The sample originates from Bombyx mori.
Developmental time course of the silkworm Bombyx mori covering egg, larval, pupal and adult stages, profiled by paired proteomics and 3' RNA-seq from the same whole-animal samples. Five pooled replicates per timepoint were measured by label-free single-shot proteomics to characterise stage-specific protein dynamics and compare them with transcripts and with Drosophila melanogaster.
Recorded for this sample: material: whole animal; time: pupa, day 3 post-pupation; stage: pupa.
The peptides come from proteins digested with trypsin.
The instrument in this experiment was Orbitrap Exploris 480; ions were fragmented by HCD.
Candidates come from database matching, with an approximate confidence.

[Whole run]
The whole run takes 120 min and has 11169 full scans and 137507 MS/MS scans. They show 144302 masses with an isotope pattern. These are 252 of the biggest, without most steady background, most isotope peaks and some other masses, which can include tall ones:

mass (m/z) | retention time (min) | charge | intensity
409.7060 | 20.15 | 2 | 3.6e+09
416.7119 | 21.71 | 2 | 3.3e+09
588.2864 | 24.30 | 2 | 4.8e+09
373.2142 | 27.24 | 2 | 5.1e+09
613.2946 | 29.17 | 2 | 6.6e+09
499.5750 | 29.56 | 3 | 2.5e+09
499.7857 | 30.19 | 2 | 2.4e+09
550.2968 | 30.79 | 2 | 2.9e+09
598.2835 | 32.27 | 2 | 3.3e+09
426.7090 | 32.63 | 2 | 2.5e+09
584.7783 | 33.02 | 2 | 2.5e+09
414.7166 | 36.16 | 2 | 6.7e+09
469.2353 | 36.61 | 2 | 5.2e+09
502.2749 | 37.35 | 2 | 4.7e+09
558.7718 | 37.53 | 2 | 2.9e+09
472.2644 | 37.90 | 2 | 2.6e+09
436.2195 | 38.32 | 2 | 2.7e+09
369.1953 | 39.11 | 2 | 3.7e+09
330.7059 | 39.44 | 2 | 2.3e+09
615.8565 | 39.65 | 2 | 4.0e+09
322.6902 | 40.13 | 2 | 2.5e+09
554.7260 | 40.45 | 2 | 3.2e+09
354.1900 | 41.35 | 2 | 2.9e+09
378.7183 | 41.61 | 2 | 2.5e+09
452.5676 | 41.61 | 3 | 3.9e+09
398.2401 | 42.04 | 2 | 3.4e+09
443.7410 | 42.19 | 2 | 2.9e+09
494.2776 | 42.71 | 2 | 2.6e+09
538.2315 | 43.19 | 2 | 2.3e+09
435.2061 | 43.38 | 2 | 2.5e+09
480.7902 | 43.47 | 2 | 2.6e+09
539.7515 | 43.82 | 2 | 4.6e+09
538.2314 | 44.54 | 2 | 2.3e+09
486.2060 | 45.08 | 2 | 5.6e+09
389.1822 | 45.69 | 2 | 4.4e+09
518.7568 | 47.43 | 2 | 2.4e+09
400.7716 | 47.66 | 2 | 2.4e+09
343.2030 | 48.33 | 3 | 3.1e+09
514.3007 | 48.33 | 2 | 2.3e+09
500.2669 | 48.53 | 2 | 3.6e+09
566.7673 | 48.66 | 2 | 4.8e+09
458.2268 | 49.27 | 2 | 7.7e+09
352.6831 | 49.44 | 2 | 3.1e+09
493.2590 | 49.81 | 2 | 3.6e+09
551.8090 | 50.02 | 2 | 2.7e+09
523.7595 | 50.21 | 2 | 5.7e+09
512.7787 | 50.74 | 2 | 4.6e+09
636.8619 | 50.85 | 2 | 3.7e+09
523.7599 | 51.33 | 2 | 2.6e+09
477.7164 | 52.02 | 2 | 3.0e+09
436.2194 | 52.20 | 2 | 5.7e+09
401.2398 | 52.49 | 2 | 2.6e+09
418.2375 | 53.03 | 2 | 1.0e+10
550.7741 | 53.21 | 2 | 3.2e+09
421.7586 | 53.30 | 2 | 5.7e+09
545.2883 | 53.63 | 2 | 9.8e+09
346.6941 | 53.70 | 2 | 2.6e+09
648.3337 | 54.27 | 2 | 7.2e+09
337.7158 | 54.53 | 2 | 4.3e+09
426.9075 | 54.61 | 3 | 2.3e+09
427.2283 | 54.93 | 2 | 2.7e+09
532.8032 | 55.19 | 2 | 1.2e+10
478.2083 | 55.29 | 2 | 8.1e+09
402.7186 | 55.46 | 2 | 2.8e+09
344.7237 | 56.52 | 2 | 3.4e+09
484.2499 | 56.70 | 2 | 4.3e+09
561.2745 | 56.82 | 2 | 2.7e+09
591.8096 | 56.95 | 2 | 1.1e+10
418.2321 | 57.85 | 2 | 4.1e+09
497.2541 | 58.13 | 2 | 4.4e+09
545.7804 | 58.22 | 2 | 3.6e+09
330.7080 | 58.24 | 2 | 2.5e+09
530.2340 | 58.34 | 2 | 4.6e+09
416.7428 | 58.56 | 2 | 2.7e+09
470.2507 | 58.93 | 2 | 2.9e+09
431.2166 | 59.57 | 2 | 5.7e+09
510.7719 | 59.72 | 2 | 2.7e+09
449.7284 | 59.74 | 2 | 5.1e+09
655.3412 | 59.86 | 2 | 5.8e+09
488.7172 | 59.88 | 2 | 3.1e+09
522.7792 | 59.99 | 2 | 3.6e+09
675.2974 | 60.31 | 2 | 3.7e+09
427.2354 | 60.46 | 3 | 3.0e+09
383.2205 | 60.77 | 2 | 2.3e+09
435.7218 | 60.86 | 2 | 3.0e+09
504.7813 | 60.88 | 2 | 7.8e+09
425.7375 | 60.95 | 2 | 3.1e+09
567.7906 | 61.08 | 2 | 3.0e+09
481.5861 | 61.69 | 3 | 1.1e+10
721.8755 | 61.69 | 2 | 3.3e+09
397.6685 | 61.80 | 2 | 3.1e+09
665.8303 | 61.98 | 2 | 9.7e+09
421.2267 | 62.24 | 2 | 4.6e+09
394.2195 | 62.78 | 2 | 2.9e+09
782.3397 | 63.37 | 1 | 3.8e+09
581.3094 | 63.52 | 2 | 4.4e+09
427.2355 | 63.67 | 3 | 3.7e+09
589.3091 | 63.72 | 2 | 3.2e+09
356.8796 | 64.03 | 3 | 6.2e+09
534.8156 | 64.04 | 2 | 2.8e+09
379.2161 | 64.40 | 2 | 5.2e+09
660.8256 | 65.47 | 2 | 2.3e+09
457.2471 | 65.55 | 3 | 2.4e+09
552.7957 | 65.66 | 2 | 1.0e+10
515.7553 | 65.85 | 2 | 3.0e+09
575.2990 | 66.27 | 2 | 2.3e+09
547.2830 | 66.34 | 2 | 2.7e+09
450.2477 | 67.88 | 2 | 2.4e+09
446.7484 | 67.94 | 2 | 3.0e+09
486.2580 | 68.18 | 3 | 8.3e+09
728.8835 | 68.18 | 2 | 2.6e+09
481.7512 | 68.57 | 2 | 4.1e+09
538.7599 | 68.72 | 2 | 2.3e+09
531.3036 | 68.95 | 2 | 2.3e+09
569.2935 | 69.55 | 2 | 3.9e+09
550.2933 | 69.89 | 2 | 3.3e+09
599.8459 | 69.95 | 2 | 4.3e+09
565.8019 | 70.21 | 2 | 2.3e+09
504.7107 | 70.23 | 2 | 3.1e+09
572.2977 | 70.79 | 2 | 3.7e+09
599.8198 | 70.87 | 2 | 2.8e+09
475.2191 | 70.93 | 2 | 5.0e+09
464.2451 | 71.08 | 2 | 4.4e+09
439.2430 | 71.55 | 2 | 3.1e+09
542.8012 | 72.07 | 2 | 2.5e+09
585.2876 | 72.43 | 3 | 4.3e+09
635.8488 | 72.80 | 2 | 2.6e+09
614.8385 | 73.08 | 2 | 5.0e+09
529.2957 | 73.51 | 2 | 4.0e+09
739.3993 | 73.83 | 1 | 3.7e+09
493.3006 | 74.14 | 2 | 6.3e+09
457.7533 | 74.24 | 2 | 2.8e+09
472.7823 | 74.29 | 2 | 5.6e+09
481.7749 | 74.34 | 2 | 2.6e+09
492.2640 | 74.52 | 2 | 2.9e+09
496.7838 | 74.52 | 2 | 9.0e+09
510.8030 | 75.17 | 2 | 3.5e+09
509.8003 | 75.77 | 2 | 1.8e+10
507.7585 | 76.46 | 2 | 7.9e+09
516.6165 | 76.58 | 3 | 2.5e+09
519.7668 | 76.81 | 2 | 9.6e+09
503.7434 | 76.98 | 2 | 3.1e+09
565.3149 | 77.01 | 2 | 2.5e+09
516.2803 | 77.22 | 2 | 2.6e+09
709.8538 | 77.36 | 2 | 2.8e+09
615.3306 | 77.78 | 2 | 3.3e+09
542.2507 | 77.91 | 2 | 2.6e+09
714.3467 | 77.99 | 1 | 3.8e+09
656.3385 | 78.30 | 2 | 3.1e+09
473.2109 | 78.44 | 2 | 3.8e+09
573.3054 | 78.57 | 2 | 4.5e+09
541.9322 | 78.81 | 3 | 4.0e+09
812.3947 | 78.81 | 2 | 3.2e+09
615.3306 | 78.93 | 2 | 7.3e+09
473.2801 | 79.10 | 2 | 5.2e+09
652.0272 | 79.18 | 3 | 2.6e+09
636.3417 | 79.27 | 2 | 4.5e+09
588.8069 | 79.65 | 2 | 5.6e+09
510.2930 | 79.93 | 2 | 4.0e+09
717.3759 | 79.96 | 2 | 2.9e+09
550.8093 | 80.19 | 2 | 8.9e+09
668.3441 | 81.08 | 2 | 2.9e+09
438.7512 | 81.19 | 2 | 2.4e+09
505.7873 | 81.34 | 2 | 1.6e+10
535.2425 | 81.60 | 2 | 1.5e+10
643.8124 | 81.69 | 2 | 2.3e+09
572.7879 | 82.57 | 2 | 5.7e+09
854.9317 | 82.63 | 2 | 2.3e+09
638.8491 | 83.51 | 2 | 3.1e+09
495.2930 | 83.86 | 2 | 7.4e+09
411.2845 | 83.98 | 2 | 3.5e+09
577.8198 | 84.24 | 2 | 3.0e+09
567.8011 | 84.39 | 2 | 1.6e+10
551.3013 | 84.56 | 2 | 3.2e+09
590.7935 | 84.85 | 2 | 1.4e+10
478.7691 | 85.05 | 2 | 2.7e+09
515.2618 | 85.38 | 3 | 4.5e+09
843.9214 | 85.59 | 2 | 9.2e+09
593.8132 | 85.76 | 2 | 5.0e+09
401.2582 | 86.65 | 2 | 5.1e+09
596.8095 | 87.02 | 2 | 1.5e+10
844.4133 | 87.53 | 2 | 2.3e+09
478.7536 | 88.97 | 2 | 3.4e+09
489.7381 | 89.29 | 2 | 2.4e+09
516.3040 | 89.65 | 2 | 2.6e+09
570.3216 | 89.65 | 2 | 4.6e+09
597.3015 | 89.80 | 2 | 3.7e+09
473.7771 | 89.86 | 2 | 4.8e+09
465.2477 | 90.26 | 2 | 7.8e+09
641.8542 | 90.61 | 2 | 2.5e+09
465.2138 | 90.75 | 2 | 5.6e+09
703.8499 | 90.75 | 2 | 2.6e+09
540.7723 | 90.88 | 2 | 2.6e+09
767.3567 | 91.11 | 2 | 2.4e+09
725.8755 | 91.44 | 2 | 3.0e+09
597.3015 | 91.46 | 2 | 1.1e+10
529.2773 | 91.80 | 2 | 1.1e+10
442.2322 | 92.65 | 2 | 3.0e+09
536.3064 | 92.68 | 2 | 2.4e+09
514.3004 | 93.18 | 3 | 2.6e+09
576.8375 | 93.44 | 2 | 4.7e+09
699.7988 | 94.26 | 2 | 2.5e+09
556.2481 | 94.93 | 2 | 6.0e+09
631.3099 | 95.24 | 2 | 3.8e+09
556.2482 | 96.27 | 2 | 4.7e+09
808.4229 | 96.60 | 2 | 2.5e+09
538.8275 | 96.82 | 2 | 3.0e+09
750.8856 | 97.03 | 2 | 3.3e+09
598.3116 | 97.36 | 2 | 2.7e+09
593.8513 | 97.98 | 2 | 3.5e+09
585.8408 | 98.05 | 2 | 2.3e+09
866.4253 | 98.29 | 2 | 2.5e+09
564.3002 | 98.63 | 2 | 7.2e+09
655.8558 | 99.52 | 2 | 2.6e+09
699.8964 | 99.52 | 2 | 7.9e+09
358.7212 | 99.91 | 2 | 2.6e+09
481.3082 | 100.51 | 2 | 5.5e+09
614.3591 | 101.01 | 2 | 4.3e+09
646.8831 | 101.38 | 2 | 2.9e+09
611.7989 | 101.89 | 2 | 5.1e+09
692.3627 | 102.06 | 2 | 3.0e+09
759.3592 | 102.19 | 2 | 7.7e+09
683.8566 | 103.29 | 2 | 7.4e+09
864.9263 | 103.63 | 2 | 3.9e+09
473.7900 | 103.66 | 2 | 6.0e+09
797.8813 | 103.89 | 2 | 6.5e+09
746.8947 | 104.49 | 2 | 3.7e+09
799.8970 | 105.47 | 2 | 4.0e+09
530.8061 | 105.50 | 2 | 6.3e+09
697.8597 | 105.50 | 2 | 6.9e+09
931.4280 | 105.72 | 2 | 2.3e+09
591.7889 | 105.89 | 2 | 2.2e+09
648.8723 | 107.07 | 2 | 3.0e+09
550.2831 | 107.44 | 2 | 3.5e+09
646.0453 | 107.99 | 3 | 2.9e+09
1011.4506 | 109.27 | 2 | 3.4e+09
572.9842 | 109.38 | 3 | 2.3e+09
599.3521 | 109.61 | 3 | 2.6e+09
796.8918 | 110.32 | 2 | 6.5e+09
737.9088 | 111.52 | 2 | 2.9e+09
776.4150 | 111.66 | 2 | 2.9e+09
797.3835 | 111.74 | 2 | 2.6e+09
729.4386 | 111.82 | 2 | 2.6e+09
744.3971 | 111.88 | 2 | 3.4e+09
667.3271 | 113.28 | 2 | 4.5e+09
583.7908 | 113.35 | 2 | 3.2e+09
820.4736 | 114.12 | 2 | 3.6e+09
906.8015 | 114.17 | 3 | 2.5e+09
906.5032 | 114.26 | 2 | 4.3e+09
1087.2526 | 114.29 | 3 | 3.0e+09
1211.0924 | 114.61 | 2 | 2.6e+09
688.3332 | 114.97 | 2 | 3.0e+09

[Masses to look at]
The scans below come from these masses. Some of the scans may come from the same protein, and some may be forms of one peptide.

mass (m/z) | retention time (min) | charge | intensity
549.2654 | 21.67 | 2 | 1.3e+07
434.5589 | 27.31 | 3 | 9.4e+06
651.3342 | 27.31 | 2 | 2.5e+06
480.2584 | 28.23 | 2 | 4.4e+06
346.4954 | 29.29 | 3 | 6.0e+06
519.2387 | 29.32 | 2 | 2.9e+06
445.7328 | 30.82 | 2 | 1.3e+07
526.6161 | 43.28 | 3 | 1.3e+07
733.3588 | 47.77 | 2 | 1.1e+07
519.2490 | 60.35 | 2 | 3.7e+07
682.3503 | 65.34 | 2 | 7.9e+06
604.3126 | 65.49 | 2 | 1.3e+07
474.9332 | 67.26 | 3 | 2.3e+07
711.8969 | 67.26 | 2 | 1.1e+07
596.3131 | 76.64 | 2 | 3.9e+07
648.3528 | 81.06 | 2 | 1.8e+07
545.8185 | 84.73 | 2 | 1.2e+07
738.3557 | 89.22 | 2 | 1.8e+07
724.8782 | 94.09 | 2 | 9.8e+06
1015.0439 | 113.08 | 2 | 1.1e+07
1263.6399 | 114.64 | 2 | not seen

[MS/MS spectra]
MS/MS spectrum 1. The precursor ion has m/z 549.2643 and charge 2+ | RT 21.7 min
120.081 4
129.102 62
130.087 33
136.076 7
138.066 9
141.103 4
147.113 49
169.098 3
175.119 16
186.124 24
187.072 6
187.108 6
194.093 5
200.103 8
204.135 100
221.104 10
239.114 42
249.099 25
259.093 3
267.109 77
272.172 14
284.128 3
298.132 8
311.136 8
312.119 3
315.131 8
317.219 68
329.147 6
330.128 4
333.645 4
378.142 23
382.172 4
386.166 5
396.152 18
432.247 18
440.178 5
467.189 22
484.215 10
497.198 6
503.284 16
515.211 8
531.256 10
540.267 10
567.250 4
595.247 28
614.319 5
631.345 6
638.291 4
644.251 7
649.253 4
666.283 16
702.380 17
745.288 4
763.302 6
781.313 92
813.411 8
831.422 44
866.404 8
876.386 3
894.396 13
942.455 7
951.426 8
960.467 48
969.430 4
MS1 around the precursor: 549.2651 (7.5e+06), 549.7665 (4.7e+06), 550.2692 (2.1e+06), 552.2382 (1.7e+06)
Annotated peaks:
147.113 y1
204.135 y2
317.219 y3
432.247 y4
503.284 y5
631.345 y6
702.380 y7
831.422 y8
960.467 y9
267.109 b2
396.152 b3
467.189 b4
595.247 b5
666.283 b6
333.645 b6++
781.313 b7
894.396 b8
951.426 b9
129.102 y1-H2O
130.087 y1-NH3
186.124 y2-H2O
187.108 y2-NH3
614.319 y6-NH3
813.411 y8-H2O
942.455 y9-H2O
249.099 b2-H2O
378.142 b3-H2O
649.253 b6-NH3
763.302 b7-H2O
876.386 b8-H2O
239.114 a2
567.250 a5
638.291 a6
866.404 a8
187.072 int(AD)
200.103 int(AQ)
259.093 int(EE)
311.136 int(EAQ-H2O)
312.119 int(EEA-H2O)
315.131 int(QAD)
329.147 int(EAQ)
330.128 int(EEA)
386.166 int(AQAD)
Candidates: {"HEEAQADLGK": "99%"}
Protein: Mitochondrial import receptor subunit TOM70 (A0A8R2AK54)

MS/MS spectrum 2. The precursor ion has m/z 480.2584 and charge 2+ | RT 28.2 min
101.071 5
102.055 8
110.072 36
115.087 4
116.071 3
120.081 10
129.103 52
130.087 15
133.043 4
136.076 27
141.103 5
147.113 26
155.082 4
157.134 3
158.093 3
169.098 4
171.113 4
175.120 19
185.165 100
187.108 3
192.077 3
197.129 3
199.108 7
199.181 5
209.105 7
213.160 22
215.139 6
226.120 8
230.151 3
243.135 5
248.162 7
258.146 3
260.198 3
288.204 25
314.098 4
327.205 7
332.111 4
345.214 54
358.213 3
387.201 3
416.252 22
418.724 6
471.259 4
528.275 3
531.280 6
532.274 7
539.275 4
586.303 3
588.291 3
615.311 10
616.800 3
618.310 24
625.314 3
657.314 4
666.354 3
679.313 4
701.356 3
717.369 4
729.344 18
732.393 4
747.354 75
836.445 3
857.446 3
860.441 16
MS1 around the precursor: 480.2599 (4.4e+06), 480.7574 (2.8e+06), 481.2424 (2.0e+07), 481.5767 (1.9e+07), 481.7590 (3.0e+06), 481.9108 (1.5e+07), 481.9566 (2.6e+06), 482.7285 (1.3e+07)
Annotated peaks:
147.113 y1
248.162 y2
345.214 y3
416.252 y4
531.280 y5
618.310 y6
747.354 y7
860.441 y8
213.160 b2
129.103 y1-H2O
130.087 y1-NH3
230.151 y2-H2O
327.205 y3-H2O
729.344 y7-H2O
185.165 a2
141.103 int(AP-CO)
169.098 int(AP)
171.113 int(PT-CO)
199.108 int(PT)
215.139 int(IE-CO)
243.135 int(IE)
314.098 int(ESD-H2O)
332.111 int(ESD)
102.055 Imm-E
Candidates: {"VIESDAPTK": "99%"}
Protein: Mitochondrial import receptor subunit TOM70 (A0A8R2AK54)

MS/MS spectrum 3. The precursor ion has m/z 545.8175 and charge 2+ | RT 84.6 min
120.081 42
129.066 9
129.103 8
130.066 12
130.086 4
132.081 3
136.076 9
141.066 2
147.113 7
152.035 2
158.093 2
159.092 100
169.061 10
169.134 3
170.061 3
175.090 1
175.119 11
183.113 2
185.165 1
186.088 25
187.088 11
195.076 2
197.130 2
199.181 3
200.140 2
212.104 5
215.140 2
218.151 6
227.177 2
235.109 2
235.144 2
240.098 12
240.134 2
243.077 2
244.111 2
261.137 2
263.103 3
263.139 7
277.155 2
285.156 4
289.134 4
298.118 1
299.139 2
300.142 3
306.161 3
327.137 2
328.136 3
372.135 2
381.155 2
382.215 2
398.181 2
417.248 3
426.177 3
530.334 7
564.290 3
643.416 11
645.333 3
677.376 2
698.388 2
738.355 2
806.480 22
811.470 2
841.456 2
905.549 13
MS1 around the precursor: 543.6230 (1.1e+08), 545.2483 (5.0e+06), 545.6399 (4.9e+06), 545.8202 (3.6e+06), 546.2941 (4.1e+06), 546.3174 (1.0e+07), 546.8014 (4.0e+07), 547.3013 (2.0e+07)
Annotated peaks:
175.119 y1
417.248 y3
530.334 y4
643.416 y5
806.480 y6
905.549 y7
186.088 b2
285.156 b3
169.061 b2-NH3
158.093 a2
136.076 Imm-Y
Candidates: {"GQVYLLLER": "99%"}
Protein: Mitochondrial import receptor subunit TOM70 (A0A8R2AK54)

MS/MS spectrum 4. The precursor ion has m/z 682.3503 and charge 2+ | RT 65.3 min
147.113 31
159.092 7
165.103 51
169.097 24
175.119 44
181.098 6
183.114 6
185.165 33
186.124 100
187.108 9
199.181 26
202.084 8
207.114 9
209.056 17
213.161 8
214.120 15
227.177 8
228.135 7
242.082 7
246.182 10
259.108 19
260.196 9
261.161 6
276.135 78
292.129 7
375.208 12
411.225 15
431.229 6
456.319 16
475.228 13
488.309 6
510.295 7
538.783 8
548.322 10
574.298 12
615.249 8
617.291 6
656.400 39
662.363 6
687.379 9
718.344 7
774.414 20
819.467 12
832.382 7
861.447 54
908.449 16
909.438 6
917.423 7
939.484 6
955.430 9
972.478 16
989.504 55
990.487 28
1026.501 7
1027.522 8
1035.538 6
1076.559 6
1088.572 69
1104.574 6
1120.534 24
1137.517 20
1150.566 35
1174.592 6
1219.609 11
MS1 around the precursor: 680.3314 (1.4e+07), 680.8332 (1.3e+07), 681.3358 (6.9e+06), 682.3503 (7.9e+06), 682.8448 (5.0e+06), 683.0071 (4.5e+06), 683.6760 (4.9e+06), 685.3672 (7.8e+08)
Annotated peaks:
175.119 y1
475.228 y4
574.298 y5
687.379 y6
774.414 y7
861.447 y8
431.229 y8++
989.504 y9
1088.572 y10
276.135 b2
375.208 b3
972.478 y9-NH3
259.108 b2-NH3
Candidates: {"FQVQSSLVNADR": "99%"}
Protein: Mitochondrial import receptor subunit TOM70 (A0A8R2AK54)

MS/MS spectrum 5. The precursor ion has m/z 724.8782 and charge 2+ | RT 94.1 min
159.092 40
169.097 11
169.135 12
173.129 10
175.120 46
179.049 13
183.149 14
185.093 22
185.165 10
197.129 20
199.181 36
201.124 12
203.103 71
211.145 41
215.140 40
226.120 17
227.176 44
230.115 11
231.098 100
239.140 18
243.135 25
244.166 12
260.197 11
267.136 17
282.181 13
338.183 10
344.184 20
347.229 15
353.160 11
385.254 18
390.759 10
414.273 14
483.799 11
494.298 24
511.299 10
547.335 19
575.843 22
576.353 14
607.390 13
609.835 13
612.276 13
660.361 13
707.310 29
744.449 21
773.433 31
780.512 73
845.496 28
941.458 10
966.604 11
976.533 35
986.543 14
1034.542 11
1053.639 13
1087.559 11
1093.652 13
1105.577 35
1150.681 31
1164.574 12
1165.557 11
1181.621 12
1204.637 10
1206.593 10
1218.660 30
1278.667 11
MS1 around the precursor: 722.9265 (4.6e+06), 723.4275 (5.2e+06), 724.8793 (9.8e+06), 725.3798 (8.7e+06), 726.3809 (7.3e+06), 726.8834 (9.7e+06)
Annotated peaks:
260.197 y2
347.229 y3
494.298 y4
607.390 y5
744.449 y6
845.496 y7
976.533 y8
1105.577 y9
1218.660 y10
609.835 y10++
231.098 b2
344.184 b3
1087.559 y9-H2O
203.103 a2
Candidates: {"TELEMTHLFSLK": "99%"}
Protein: Mitochondrial import receptor subunit TOM70 (A0A8R2AK54)

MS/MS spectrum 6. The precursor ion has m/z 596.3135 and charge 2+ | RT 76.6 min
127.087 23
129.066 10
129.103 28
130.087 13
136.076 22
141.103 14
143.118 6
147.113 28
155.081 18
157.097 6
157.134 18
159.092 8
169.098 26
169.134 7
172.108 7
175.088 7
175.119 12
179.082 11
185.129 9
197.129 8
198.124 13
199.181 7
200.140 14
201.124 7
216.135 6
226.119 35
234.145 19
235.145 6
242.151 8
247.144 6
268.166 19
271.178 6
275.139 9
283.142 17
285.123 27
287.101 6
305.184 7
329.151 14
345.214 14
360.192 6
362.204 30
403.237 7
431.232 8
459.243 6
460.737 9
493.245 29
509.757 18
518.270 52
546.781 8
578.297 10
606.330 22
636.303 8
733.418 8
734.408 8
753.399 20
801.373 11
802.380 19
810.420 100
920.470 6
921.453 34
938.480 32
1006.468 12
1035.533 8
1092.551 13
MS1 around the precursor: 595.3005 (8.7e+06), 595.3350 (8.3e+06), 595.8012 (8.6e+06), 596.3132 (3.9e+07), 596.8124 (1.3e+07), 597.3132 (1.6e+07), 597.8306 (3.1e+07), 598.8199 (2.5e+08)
Annotated peaks:
147.113 y1
234.145 y2
305.184 y3
362.204 y4
493.245 y5
606.330 y6
753.399 y7
810.420 y8
938.480 y9
1035.533 y10
518.270 y10++
1092.551 y11
546.781 y11++
157.097 b2
130.087 y1-NH3
216.135 y2-H2O
920.470 y9-H2O
921.453 y9-NH3
460.737 y9-H2O++
509.757 y10-NH3++
129.103 a2
127.087 int(GP-CO)
129.066 int(GA)
155.081 int(GP)
198.124 int(PQ-CO)
226.119 int(PQ)
283.142 int(GPQ)
Candidates: {"VGPQGFLMGASK": "99%"}
Protein: Fatty acyl-CoA reductase (A0A8R2AKD1)

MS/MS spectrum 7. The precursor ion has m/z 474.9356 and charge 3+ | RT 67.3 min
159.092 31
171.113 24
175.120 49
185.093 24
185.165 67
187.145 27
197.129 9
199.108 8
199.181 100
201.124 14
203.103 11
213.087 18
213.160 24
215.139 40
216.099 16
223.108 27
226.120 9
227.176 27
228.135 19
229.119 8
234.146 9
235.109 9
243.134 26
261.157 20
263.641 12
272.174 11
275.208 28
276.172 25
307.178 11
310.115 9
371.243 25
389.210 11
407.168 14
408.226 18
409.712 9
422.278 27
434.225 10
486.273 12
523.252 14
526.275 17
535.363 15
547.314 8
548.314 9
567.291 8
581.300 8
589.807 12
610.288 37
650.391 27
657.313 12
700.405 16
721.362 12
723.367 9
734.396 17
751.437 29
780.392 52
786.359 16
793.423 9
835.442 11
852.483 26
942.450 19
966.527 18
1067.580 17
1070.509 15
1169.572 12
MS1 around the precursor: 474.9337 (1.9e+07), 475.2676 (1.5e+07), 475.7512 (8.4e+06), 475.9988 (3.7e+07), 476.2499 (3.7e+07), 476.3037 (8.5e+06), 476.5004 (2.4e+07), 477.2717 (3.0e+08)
Annotated peaks:
275.208 y2
422.278 y3
535.363 y4
650.391 y5
751.437 y6
852.483 y7
966.527 y8
1067.580 y9
227.176 b2
589.807 y10-H2O++
199.181 a2
Candidates: {"LLETNTTDIFKK": "99%"}
Protein: Fatty acyl-CoA reductase (A0A8R2AKD1)

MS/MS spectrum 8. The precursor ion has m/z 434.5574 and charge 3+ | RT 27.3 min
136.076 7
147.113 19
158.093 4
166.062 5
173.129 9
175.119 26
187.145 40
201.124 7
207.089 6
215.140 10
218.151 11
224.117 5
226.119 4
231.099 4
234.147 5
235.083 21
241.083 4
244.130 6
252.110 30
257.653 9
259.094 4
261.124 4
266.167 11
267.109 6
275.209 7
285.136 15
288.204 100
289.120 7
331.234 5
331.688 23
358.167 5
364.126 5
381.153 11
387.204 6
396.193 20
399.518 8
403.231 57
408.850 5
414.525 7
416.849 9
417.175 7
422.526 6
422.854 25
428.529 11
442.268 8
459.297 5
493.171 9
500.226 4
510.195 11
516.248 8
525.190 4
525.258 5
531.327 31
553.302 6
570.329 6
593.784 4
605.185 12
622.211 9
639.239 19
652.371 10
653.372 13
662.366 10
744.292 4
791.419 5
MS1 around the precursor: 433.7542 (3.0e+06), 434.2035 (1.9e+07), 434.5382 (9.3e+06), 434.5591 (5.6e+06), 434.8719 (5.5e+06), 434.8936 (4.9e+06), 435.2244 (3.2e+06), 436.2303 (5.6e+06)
Annotated peaks:
147.113 y1
218.151 y2
331.234 y3
459.297 y4
285.136 b2
500.226 b4
358.167 b6++
201.124 y2-NH3
442.268 y4-NH3
570.329 y5-NH3
Candidates: {"FHNTNTQQLAK": "90%"}
Protein: Fatty acyl-CoA reductase (A0A8R2AKD1)
Probably mixed in: NHEEEMKDLR (3+), giving y1 175.119, b2 252.110, y2 288.204, b3 381.153, y3 403.231, b4 510.195, y4 531.327, b5 639.239, y5 662.366

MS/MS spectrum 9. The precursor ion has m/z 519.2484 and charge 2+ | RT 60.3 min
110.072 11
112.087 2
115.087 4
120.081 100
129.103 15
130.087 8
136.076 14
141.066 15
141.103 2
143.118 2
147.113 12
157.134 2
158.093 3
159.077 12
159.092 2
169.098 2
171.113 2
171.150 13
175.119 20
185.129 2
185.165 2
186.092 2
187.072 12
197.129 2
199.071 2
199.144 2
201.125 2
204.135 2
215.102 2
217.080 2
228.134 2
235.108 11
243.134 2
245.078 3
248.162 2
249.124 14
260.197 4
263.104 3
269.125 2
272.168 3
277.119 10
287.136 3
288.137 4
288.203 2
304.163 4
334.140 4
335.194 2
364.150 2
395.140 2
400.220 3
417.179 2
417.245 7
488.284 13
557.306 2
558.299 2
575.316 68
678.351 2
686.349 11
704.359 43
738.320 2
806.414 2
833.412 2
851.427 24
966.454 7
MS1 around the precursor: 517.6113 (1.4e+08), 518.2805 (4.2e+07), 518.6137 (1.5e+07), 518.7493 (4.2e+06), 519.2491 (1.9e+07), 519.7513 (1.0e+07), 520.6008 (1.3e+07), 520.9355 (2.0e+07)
Annotated peaks:
175.119 y1
304.163 y2
417.245 y3
488.284 y4
575.316 y5
704.359 y6
851.427 y7
966.454 y8
187.072 b2
334.140 b3
158.093 y1-NH3
287.136 y2-NH3
400.220 y3-NH3
557.306 y5-H2O
686.349 y6-H2O
833.412 y7-H2O
159.077 a2
157.134 int(AL-CO)
185.129 int(AL)
235.108 int(DF-CO)
243.134 int(LE)
249.124 int(FE-CO)
263.104 int(DF)
277.119 int(FE)
364.150 int(FES)
112.087 Imm-R-NH3
120.081 Imm-F
Candidates: {"ADFESALER": "99%"}
Protein: Mitochondrial import receptor subunit TOM70 (A0A8R2AK54)

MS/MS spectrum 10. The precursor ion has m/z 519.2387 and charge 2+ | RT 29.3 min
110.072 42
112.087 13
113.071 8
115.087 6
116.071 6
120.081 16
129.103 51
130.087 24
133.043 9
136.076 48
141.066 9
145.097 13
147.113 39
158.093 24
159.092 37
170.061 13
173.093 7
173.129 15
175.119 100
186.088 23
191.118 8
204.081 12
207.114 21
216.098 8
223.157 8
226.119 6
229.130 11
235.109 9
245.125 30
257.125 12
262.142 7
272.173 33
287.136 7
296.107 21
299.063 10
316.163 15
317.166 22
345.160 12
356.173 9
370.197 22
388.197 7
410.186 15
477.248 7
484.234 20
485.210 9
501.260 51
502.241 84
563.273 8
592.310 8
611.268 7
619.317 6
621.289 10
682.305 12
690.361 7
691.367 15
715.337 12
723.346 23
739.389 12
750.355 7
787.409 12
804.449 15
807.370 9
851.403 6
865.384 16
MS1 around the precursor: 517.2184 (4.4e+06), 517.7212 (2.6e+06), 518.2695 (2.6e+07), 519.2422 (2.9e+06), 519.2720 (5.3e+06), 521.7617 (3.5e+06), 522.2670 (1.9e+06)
Annotated peaks:
147.113 y1
262.142 y2
611.268 y5
682.305 y6
410.186 y7++
356.173 b3
484.234 b5
129.103 y1-H2O
130.087 y1-NH3
191.118 a2
110.072 Imm-H
120.081 Imm-F
136.076 Imm-Y
Candidates: {"AFHAGEYDK": "99%"}
Protein: Mitochondrial import receptor subunit TOM70 (A0A8R2AK54)

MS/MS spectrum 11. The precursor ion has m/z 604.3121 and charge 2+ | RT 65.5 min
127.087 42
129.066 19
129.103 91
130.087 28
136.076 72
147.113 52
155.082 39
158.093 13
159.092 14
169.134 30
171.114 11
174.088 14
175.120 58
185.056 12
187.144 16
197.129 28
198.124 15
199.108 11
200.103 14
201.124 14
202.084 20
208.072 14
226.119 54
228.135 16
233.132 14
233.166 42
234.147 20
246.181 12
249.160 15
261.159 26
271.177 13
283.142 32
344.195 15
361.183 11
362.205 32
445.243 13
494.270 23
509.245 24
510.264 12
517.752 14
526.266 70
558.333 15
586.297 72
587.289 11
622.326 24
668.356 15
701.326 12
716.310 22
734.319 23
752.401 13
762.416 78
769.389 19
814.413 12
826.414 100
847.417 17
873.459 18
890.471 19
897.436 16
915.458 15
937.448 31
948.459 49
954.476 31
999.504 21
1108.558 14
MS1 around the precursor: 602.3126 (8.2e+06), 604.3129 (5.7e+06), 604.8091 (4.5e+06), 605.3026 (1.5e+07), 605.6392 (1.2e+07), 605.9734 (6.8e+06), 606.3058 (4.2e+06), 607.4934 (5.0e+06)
Compared with scan 6, this peptide measures about 16.00 Da heavier. Shared peaks include that scan's y1, y2 and y4. Moved by the same mass: that scan's y5 to 509.245, y6 to 622.326, y7 to 769.389, y8 to 826.414, y9 to 954.476.
Annotated peaks:
147.113 y1
234.147 y2
362.205 y4
509.245 y5
622.326 y6
769.389 y7
826.414 y8
954.476 y9
526.266 y10++
1108.558 y11
586.297 b6
130.087 y1-NH3
344.195 y4-H2O
445.243 y5-CH4SO
762.416 y8-CH4SO
937.448 y9-NH3
494.270 y10-CH4SO++
517.752 y10-NH3++
129.103 a2
283.142 int(GPQ)
Candidates: {"VGPQGFLM(ox)GASK": "99%"}
Protein: Fatty acyl-CoA reductase (A0A8R2AKD1)

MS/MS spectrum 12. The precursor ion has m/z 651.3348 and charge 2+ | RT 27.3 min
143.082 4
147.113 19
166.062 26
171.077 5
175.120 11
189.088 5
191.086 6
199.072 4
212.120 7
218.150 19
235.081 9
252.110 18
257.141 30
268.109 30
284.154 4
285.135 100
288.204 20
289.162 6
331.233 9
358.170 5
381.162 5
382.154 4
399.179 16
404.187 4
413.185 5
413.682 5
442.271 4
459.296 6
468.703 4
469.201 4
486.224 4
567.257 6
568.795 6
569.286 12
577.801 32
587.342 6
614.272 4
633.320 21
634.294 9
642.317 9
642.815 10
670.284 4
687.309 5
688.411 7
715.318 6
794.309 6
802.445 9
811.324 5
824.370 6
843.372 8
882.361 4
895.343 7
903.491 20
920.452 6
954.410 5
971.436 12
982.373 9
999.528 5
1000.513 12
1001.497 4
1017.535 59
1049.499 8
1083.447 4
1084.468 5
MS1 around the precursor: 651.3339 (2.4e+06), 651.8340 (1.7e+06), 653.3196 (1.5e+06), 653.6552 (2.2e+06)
The same neutral mass as scan 8, in a different charge state and at about the same time. The peaks in common include that scan's b2, y1, y2, y3 and y4.
Annotated peaks:
147.113 y1
218.150 y2
331.233 y3
459.296 y4
802.445 y7
903.491 y8
1017.535 y9
577.801 y10++
285.135 b2
399.179 b3
614.272 b5
715.318 b6
843.372 b7
971.436 b8
486.224 b8++
442.271 y4-NH3
999.528 y9-H2O
1000.513 y9-NH3
568.795 y10-H2O++
382.154 b3-NH3
413.185 b7-H2O++
413.682 b7-NH3++
954.410 b8-NH3
257.141 a2
252.110 int(HN)
Candidates: {"FHNTNTQQLAK": "99%"}
Protein: Fatty acyl-CoA reductase (A0A8R2AKD1)

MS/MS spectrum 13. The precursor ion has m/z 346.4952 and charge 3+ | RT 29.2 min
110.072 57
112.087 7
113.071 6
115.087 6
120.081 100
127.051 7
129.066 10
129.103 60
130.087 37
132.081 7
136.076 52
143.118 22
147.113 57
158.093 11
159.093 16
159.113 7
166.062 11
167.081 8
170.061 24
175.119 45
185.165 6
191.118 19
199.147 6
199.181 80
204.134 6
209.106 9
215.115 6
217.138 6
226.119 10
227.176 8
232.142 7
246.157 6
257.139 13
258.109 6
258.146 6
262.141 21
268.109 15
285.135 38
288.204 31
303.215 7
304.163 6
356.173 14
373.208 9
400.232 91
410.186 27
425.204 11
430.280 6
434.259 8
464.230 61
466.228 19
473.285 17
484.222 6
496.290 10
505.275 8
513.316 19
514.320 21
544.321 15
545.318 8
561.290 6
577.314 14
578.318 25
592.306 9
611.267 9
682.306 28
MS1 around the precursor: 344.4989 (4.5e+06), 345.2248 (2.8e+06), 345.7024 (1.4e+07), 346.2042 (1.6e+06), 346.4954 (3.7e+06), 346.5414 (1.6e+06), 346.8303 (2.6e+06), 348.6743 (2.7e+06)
Same neutral mass as scan 10, at another charge and at about the same time. The peaks in common include that scan's b3, y1, y2, y5, y6 and y7++.
Annotated peaks:
147.113 y1
262.141 y2
425.204 y3
611.267 y5
682.306 y6
410.186 y7++
356.173 b3
129.103 y1-H2O
130.087 y1-NH3
191.118 a2
258.109 int(AGE)
110.072 Imm-H
120.081 Imm-F
136.076 Imm-Y
Candidates: {"AFHAGEYDK": "99%"}
Protein: Mitochondrial import receptor subunit TOM70 (A0A8R2AK54)

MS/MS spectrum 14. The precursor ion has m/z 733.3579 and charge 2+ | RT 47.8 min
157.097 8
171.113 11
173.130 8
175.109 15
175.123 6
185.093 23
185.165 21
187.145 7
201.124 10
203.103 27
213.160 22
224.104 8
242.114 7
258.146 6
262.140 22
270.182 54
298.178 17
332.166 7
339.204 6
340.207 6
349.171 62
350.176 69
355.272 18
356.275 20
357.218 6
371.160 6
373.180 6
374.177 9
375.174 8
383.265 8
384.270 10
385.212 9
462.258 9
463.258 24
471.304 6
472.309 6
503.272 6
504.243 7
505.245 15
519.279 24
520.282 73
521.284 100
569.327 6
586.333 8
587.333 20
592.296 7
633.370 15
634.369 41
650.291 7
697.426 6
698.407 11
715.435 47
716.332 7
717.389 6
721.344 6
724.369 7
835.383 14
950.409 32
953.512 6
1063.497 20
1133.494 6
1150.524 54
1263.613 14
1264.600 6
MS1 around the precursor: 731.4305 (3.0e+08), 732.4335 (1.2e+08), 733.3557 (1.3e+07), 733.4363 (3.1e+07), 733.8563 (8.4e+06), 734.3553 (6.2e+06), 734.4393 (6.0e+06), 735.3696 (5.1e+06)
Annotated peaks:
463.258 y4
592.296 y5
721.344 y6
835.383 y7
950.409 y8
1063.497 y9
1150.524 y10
1263.613 y11
203.103 b2
1133.494 y10-NH3
185.093 b2-H2O
298.178 b3-H2O
385.212 b4-H2O
175.109 a2
Candidates: {"TTISLDNEENTTK": "99%"}
Protein: Mitochondrial import receptor subunit TOM70 (A0A8R2AK54)

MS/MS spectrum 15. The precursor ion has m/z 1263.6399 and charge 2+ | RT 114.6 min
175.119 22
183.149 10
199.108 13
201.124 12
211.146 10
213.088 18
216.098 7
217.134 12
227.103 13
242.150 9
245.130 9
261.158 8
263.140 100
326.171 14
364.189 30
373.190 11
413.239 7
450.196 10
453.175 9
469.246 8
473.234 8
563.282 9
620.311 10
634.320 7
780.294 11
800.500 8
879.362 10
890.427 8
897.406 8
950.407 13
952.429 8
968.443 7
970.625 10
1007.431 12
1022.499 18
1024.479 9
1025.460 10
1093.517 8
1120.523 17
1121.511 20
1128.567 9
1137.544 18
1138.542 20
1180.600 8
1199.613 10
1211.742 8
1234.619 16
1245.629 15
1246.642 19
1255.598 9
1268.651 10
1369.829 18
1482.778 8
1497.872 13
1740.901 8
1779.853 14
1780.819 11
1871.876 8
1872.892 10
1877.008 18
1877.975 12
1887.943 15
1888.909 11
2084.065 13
Annotated peaks: -
Candidates: unknown

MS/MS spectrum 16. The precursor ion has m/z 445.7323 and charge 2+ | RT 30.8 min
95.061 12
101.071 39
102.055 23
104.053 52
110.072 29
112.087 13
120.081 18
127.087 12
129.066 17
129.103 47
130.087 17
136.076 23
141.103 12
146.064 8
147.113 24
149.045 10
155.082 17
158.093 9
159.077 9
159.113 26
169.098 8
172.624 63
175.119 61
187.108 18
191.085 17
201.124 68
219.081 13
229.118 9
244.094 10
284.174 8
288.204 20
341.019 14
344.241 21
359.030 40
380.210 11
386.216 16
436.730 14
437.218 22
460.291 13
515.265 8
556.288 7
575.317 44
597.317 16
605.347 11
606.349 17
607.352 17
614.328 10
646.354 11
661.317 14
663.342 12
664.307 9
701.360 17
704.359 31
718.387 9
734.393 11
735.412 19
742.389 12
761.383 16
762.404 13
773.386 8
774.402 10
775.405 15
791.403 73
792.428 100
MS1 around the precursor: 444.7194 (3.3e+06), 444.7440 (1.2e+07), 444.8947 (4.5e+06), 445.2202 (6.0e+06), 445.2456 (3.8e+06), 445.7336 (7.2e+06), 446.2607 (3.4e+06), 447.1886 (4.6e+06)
Annotated peaks:
175.119 y1
575.317 y5
704.359 y6
187.108 b2
158.093 y1-NH3
773.386 y7-H2O
169.098 b2-H2O
159.113 a2
436.730 p-H2O++
437.218 p-NH3++
102.055 Imm-E
112.087 Imm-R-NH3
Candidates: {"VSESAIER": "85%"}
Protein: Mitochondrial import receptor subunit TOM70 (A0A8R2AK54)
Probably mixed in: GADADVSVR (2+), giving b2 129.066, b3 244.094, y4 460.291, y6 646.354, y7 761.383

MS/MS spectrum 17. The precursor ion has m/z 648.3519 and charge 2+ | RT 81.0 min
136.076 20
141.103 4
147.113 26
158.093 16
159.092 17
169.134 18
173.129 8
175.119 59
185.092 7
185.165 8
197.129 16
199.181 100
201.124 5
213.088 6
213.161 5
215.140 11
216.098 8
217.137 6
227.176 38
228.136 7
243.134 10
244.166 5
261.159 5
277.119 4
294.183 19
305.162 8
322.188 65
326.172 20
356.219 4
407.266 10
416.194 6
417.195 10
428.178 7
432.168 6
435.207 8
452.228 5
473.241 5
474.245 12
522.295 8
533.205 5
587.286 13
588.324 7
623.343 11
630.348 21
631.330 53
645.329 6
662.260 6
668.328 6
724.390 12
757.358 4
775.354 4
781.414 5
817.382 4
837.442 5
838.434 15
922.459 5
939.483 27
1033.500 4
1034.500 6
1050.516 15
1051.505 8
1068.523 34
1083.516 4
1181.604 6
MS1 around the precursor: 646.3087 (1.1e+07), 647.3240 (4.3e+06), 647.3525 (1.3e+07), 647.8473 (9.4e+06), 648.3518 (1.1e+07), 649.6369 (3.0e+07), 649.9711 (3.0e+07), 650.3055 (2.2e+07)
Annotated peaks:
147.113 y1
294.183 y2
407.266 y3
522.295 y4
623.343 y5
724.390 y6
838.434 y7
939.483 y8
1068.523 y9
1181.604 y10
227.176 b2
356.219 b3
922.459 y8-NH3
1050.516 y9-H2O
1051.505 y9-NH3
199.181 a2
Candidates: {"LLETNTTDIFK selected as M+1": "99%"}
Protein: Fatty acyl-CoA reductase (A0A8R2AKD1)

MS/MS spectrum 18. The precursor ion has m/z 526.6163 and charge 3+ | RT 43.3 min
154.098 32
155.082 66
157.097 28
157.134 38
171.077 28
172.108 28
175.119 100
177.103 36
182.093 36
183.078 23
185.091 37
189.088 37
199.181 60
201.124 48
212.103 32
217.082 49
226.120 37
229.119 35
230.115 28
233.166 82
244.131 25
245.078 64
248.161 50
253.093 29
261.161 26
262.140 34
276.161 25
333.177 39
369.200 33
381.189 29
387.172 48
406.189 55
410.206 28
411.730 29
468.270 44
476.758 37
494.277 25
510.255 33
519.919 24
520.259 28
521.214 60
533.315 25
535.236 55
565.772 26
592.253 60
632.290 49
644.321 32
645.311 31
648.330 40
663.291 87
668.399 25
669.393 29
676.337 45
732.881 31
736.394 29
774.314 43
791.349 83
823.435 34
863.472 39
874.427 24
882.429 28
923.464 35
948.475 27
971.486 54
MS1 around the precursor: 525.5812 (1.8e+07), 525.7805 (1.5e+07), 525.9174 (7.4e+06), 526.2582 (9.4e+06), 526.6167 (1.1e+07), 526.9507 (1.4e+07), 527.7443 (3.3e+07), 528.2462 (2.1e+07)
Annotated peaks:
248.161 y2
874.427 y7
971.486 y8
676.337 y11++
732.881 y12++
199.181 a2
Candidates: {"ILKDHPNTYTFTK": "90%"}
Protein: Fatty acyl-CoA reductase (A0A8R2AKD1)

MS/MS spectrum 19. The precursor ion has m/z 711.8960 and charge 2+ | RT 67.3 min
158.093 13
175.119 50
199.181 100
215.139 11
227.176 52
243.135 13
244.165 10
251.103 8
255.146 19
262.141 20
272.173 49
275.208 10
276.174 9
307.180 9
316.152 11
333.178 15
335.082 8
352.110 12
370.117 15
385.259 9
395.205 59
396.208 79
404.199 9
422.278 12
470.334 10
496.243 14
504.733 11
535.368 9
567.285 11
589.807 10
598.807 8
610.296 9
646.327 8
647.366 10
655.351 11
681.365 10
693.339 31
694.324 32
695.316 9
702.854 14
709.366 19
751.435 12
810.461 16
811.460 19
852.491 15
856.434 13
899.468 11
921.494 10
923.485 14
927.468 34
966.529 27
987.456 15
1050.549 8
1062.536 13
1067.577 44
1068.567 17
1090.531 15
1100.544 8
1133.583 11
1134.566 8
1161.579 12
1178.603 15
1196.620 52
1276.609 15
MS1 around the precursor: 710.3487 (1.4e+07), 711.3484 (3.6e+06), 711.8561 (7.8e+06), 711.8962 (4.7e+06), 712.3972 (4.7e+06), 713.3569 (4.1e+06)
The same neutral mass as scan 7, at another charge and at about the same time. Recurring here: that scan's b2, y2, y3, y4, y6, y7, y8 and y9.
Annotated peaks:
275.208 y2
422.278 y3
535.368 y4
751.435 y6
852.491 y7
966.529 y8
1067.577 y9
1196.620 y10
598.807 y10++
655.351 y11++
227.176 b2
1050.549 y9-NH3
1178.603 y10-H2O
589.807 y10-H2O++
199.181 a2
Candidates: {"LLETNTTDIFKK": "99%"}
Protein: Fatty acyl-CoA reductase (A0A8R2AKD1)

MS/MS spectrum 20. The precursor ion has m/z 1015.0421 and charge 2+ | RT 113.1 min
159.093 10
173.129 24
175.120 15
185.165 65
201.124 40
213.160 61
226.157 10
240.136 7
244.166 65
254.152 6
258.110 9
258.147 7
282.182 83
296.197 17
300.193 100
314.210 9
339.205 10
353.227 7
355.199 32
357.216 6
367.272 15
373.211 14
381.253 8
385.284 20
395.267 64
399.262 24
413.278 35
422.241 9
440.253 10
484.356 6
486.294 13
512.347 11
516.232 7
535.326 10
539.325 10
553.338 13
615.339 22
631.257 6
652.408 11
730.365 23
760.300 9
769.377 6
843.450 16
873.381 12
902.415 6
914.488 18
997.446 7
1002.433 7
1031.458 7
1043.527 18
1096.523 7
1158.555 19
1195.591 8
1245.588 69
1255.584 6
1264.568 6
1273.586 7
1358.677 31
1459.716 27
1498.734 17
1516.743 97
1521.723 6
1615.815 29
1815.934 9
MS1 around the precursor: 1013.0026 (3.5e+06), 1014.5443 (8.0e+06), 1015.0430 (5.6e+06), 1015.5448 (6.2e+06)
Annotated peaks:
244.166 y2
373.211 y3
486.294 y4
615.339 y5
730.365 y6
843.450 y7
914.488 y8
1043.527 y9
1158.555 y10
1245.588 y11
1358.677 y12
1459.716 y13
1516.743 y14
1615.815 y15
1815.934 y17
213.160 b2
300.193 b3
413.278 b4
512.347 b5
226.157 y2-H2O
355.199 y3-H2O
1498.734 y14-H2O
282.182 b3-H2O
395.267 b4-H2O
652.408 b7-H2O
185.165 a2
385.284 a4
173.129 int(IS-CO)
201.124 int(IS)
240.136 int(VGT-H2O)
258.147 int(VGT)
296.197 int(ISL-H2O)
314.210 int(ISL)
357.216 int(SLVG)
Candidates: {"VISLVGTLSDEALDEIEPK selected as M+1": "99%"}
Protein: Fatty acyl-CoA reductase (A0A8R2AKD1)

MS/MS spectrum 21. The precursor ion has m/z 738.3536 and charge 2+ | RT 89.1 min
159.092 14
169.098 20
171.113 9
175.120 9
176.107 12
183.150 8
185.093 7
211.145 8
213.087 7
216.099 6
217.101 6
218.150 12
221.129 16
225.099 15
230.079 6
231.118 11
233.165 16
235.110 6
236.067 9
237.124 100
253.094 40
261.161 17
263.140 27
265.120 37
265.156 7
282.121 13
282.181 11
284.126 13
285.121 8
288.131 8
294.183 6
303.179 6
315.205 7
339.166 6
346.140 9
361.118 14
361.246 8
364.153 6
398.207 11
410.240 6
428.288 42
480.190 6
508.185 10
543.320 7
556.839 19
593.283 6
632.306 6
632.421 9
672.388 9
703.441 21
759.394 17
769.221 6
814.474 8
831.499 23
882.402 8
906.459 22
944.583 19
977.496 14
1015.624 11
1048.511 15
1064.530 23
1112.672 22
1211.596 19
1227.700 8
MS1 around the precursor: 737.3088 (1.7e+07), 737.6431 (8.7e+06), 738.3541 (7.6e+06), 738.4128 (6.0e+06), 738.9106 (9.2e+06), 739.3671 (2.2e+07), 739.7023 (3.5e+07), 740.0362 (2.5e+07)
Annotated peaks:
218.150 y2
428.288 y4
543.320 y5
759.394 y7
906.459 y8
977.496 y9
1064.530 y10
1211.596 y11
265.120 b2
237.124 a2
282.181 int(PIA)
Candidates: {"TYFSAFSEDPIAK": "90%"}
Protein: Mitochondrial import receptor subunit TOM70 (A0A8R2AK54)
Probably mixed in: FTDPALQASALTIK (2+), giving y3 361.246, b3 364.153, y7 703.441, y8 831.499, y9 944.583, y10 1015.624, y11 1112.672, y12 1227.700

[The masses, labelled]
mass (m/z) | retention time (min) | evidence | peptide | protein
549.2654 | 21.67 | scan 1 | HEEAQADLGK | Mitochondrial import receptor subunit TOM70 (A0A8R2AK54)
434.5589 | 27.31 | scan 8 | FHNTNTQQLAK | Fatty acyl-CoA reductase (A0A8R2AKD1)
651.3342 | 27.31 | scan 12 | FHNTNTQQLAK | Fatty acyl-CoA reductase (A0A8R2AKD1)
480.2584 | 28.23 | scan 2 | VIESDAPTK | Mitochondrial import receptor subunit TOM70 (A0A8R2AK54)
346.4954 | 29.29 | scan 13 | AFHAGEYDK | Mitochondrial import receptor subunit TOM70 (A0A8R2AK54)
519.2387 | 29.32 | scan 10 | AFHAGEYDK | Mitochondrial import receptor subunit TOM70 (A0A8R2AK54)
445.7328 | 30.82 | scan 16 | VSESAIER | Mitochondrial import receptor subunit TOM70 (A0A8R2AK54)
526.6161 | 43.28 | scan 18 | ILKDHPNTYTFTK | Fatty acyl-CoA reductase (A0A8R2AKD1)
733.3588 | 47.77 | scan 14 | TTISLDNEENTTK | Mitochondrial import receptor subunit TOM70 (A0A8R2AK54)
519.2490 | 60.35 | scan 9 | ADFESALER | Mitochondrial import receptor subunit TOM70 (A0A8R2AK54)
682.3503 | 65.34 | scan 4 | FQVQSSLVNADR | Mitochondrial import receptor subunit TOM70 (A0A8R2AK54)
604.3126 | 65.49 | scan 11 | VGPQGFLM(ox)GASK | Fatty acyl-CoA reductase (A0A8R2AKD1)
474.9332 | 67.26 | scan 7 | LLETNTTDIFKK | Fatty acyl-CoA reductase (A0A8R2AKD1)
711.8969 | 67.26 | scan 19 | LLETNTTDIFKK | Fatty acyl-CoA reductase (A0A8R2AKD1)
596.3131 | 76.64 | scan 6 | VGPQGFLMGASK | Fatty acyl-CoA reductase (A0A8R2AKD1)
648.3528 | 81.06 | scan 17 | LLETNTTDIFK selected as M+1 | Fatty acyl-CoA reductase (A0A8R2AKD1)
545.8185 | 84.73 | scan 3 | GQVYLLLER | Mitochondrial import receptor subunit TOM70 (A0A8R2AK54)
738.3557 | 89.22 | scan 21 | TYFSAFSEDPIAK | Mitochondrial import receptor subunit TOM70 (A0A8R2AK54)
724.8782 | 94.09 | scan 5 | TELEMTHLFSLK | Mitochondrial import receptor subunit TOM70 (A0A8R2AK54)
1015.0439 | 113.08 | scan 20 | VISLVGTLSDEALDEIEPK selected as M+1 | Fatty acyl-CoA reductase (A0A8R2AKD1)
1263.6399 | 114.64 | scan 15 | unknown | -

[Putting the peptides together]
- Scans 1, 2, 3, 4, 5, 9, 10, 13, 14, 16 and 21: 10 peptides of Mitochondrial import receptor subunit TOM70 (A0A8R2AK54). These scans cover residues 50-70, 81-89, 176-187, 216-228, 285-303, 347-355, 402-410 and 516-527 of its 547 residues.
- Scans 6, 7, 8, 11, 12, 17, 18, 19 and 20: 6 peptides of Fatty acyl-CoA reductase (A0A8R2AKD1). These scans cover residues 71-82, 181-212, 252-263 and 404-414 of its 510 residues.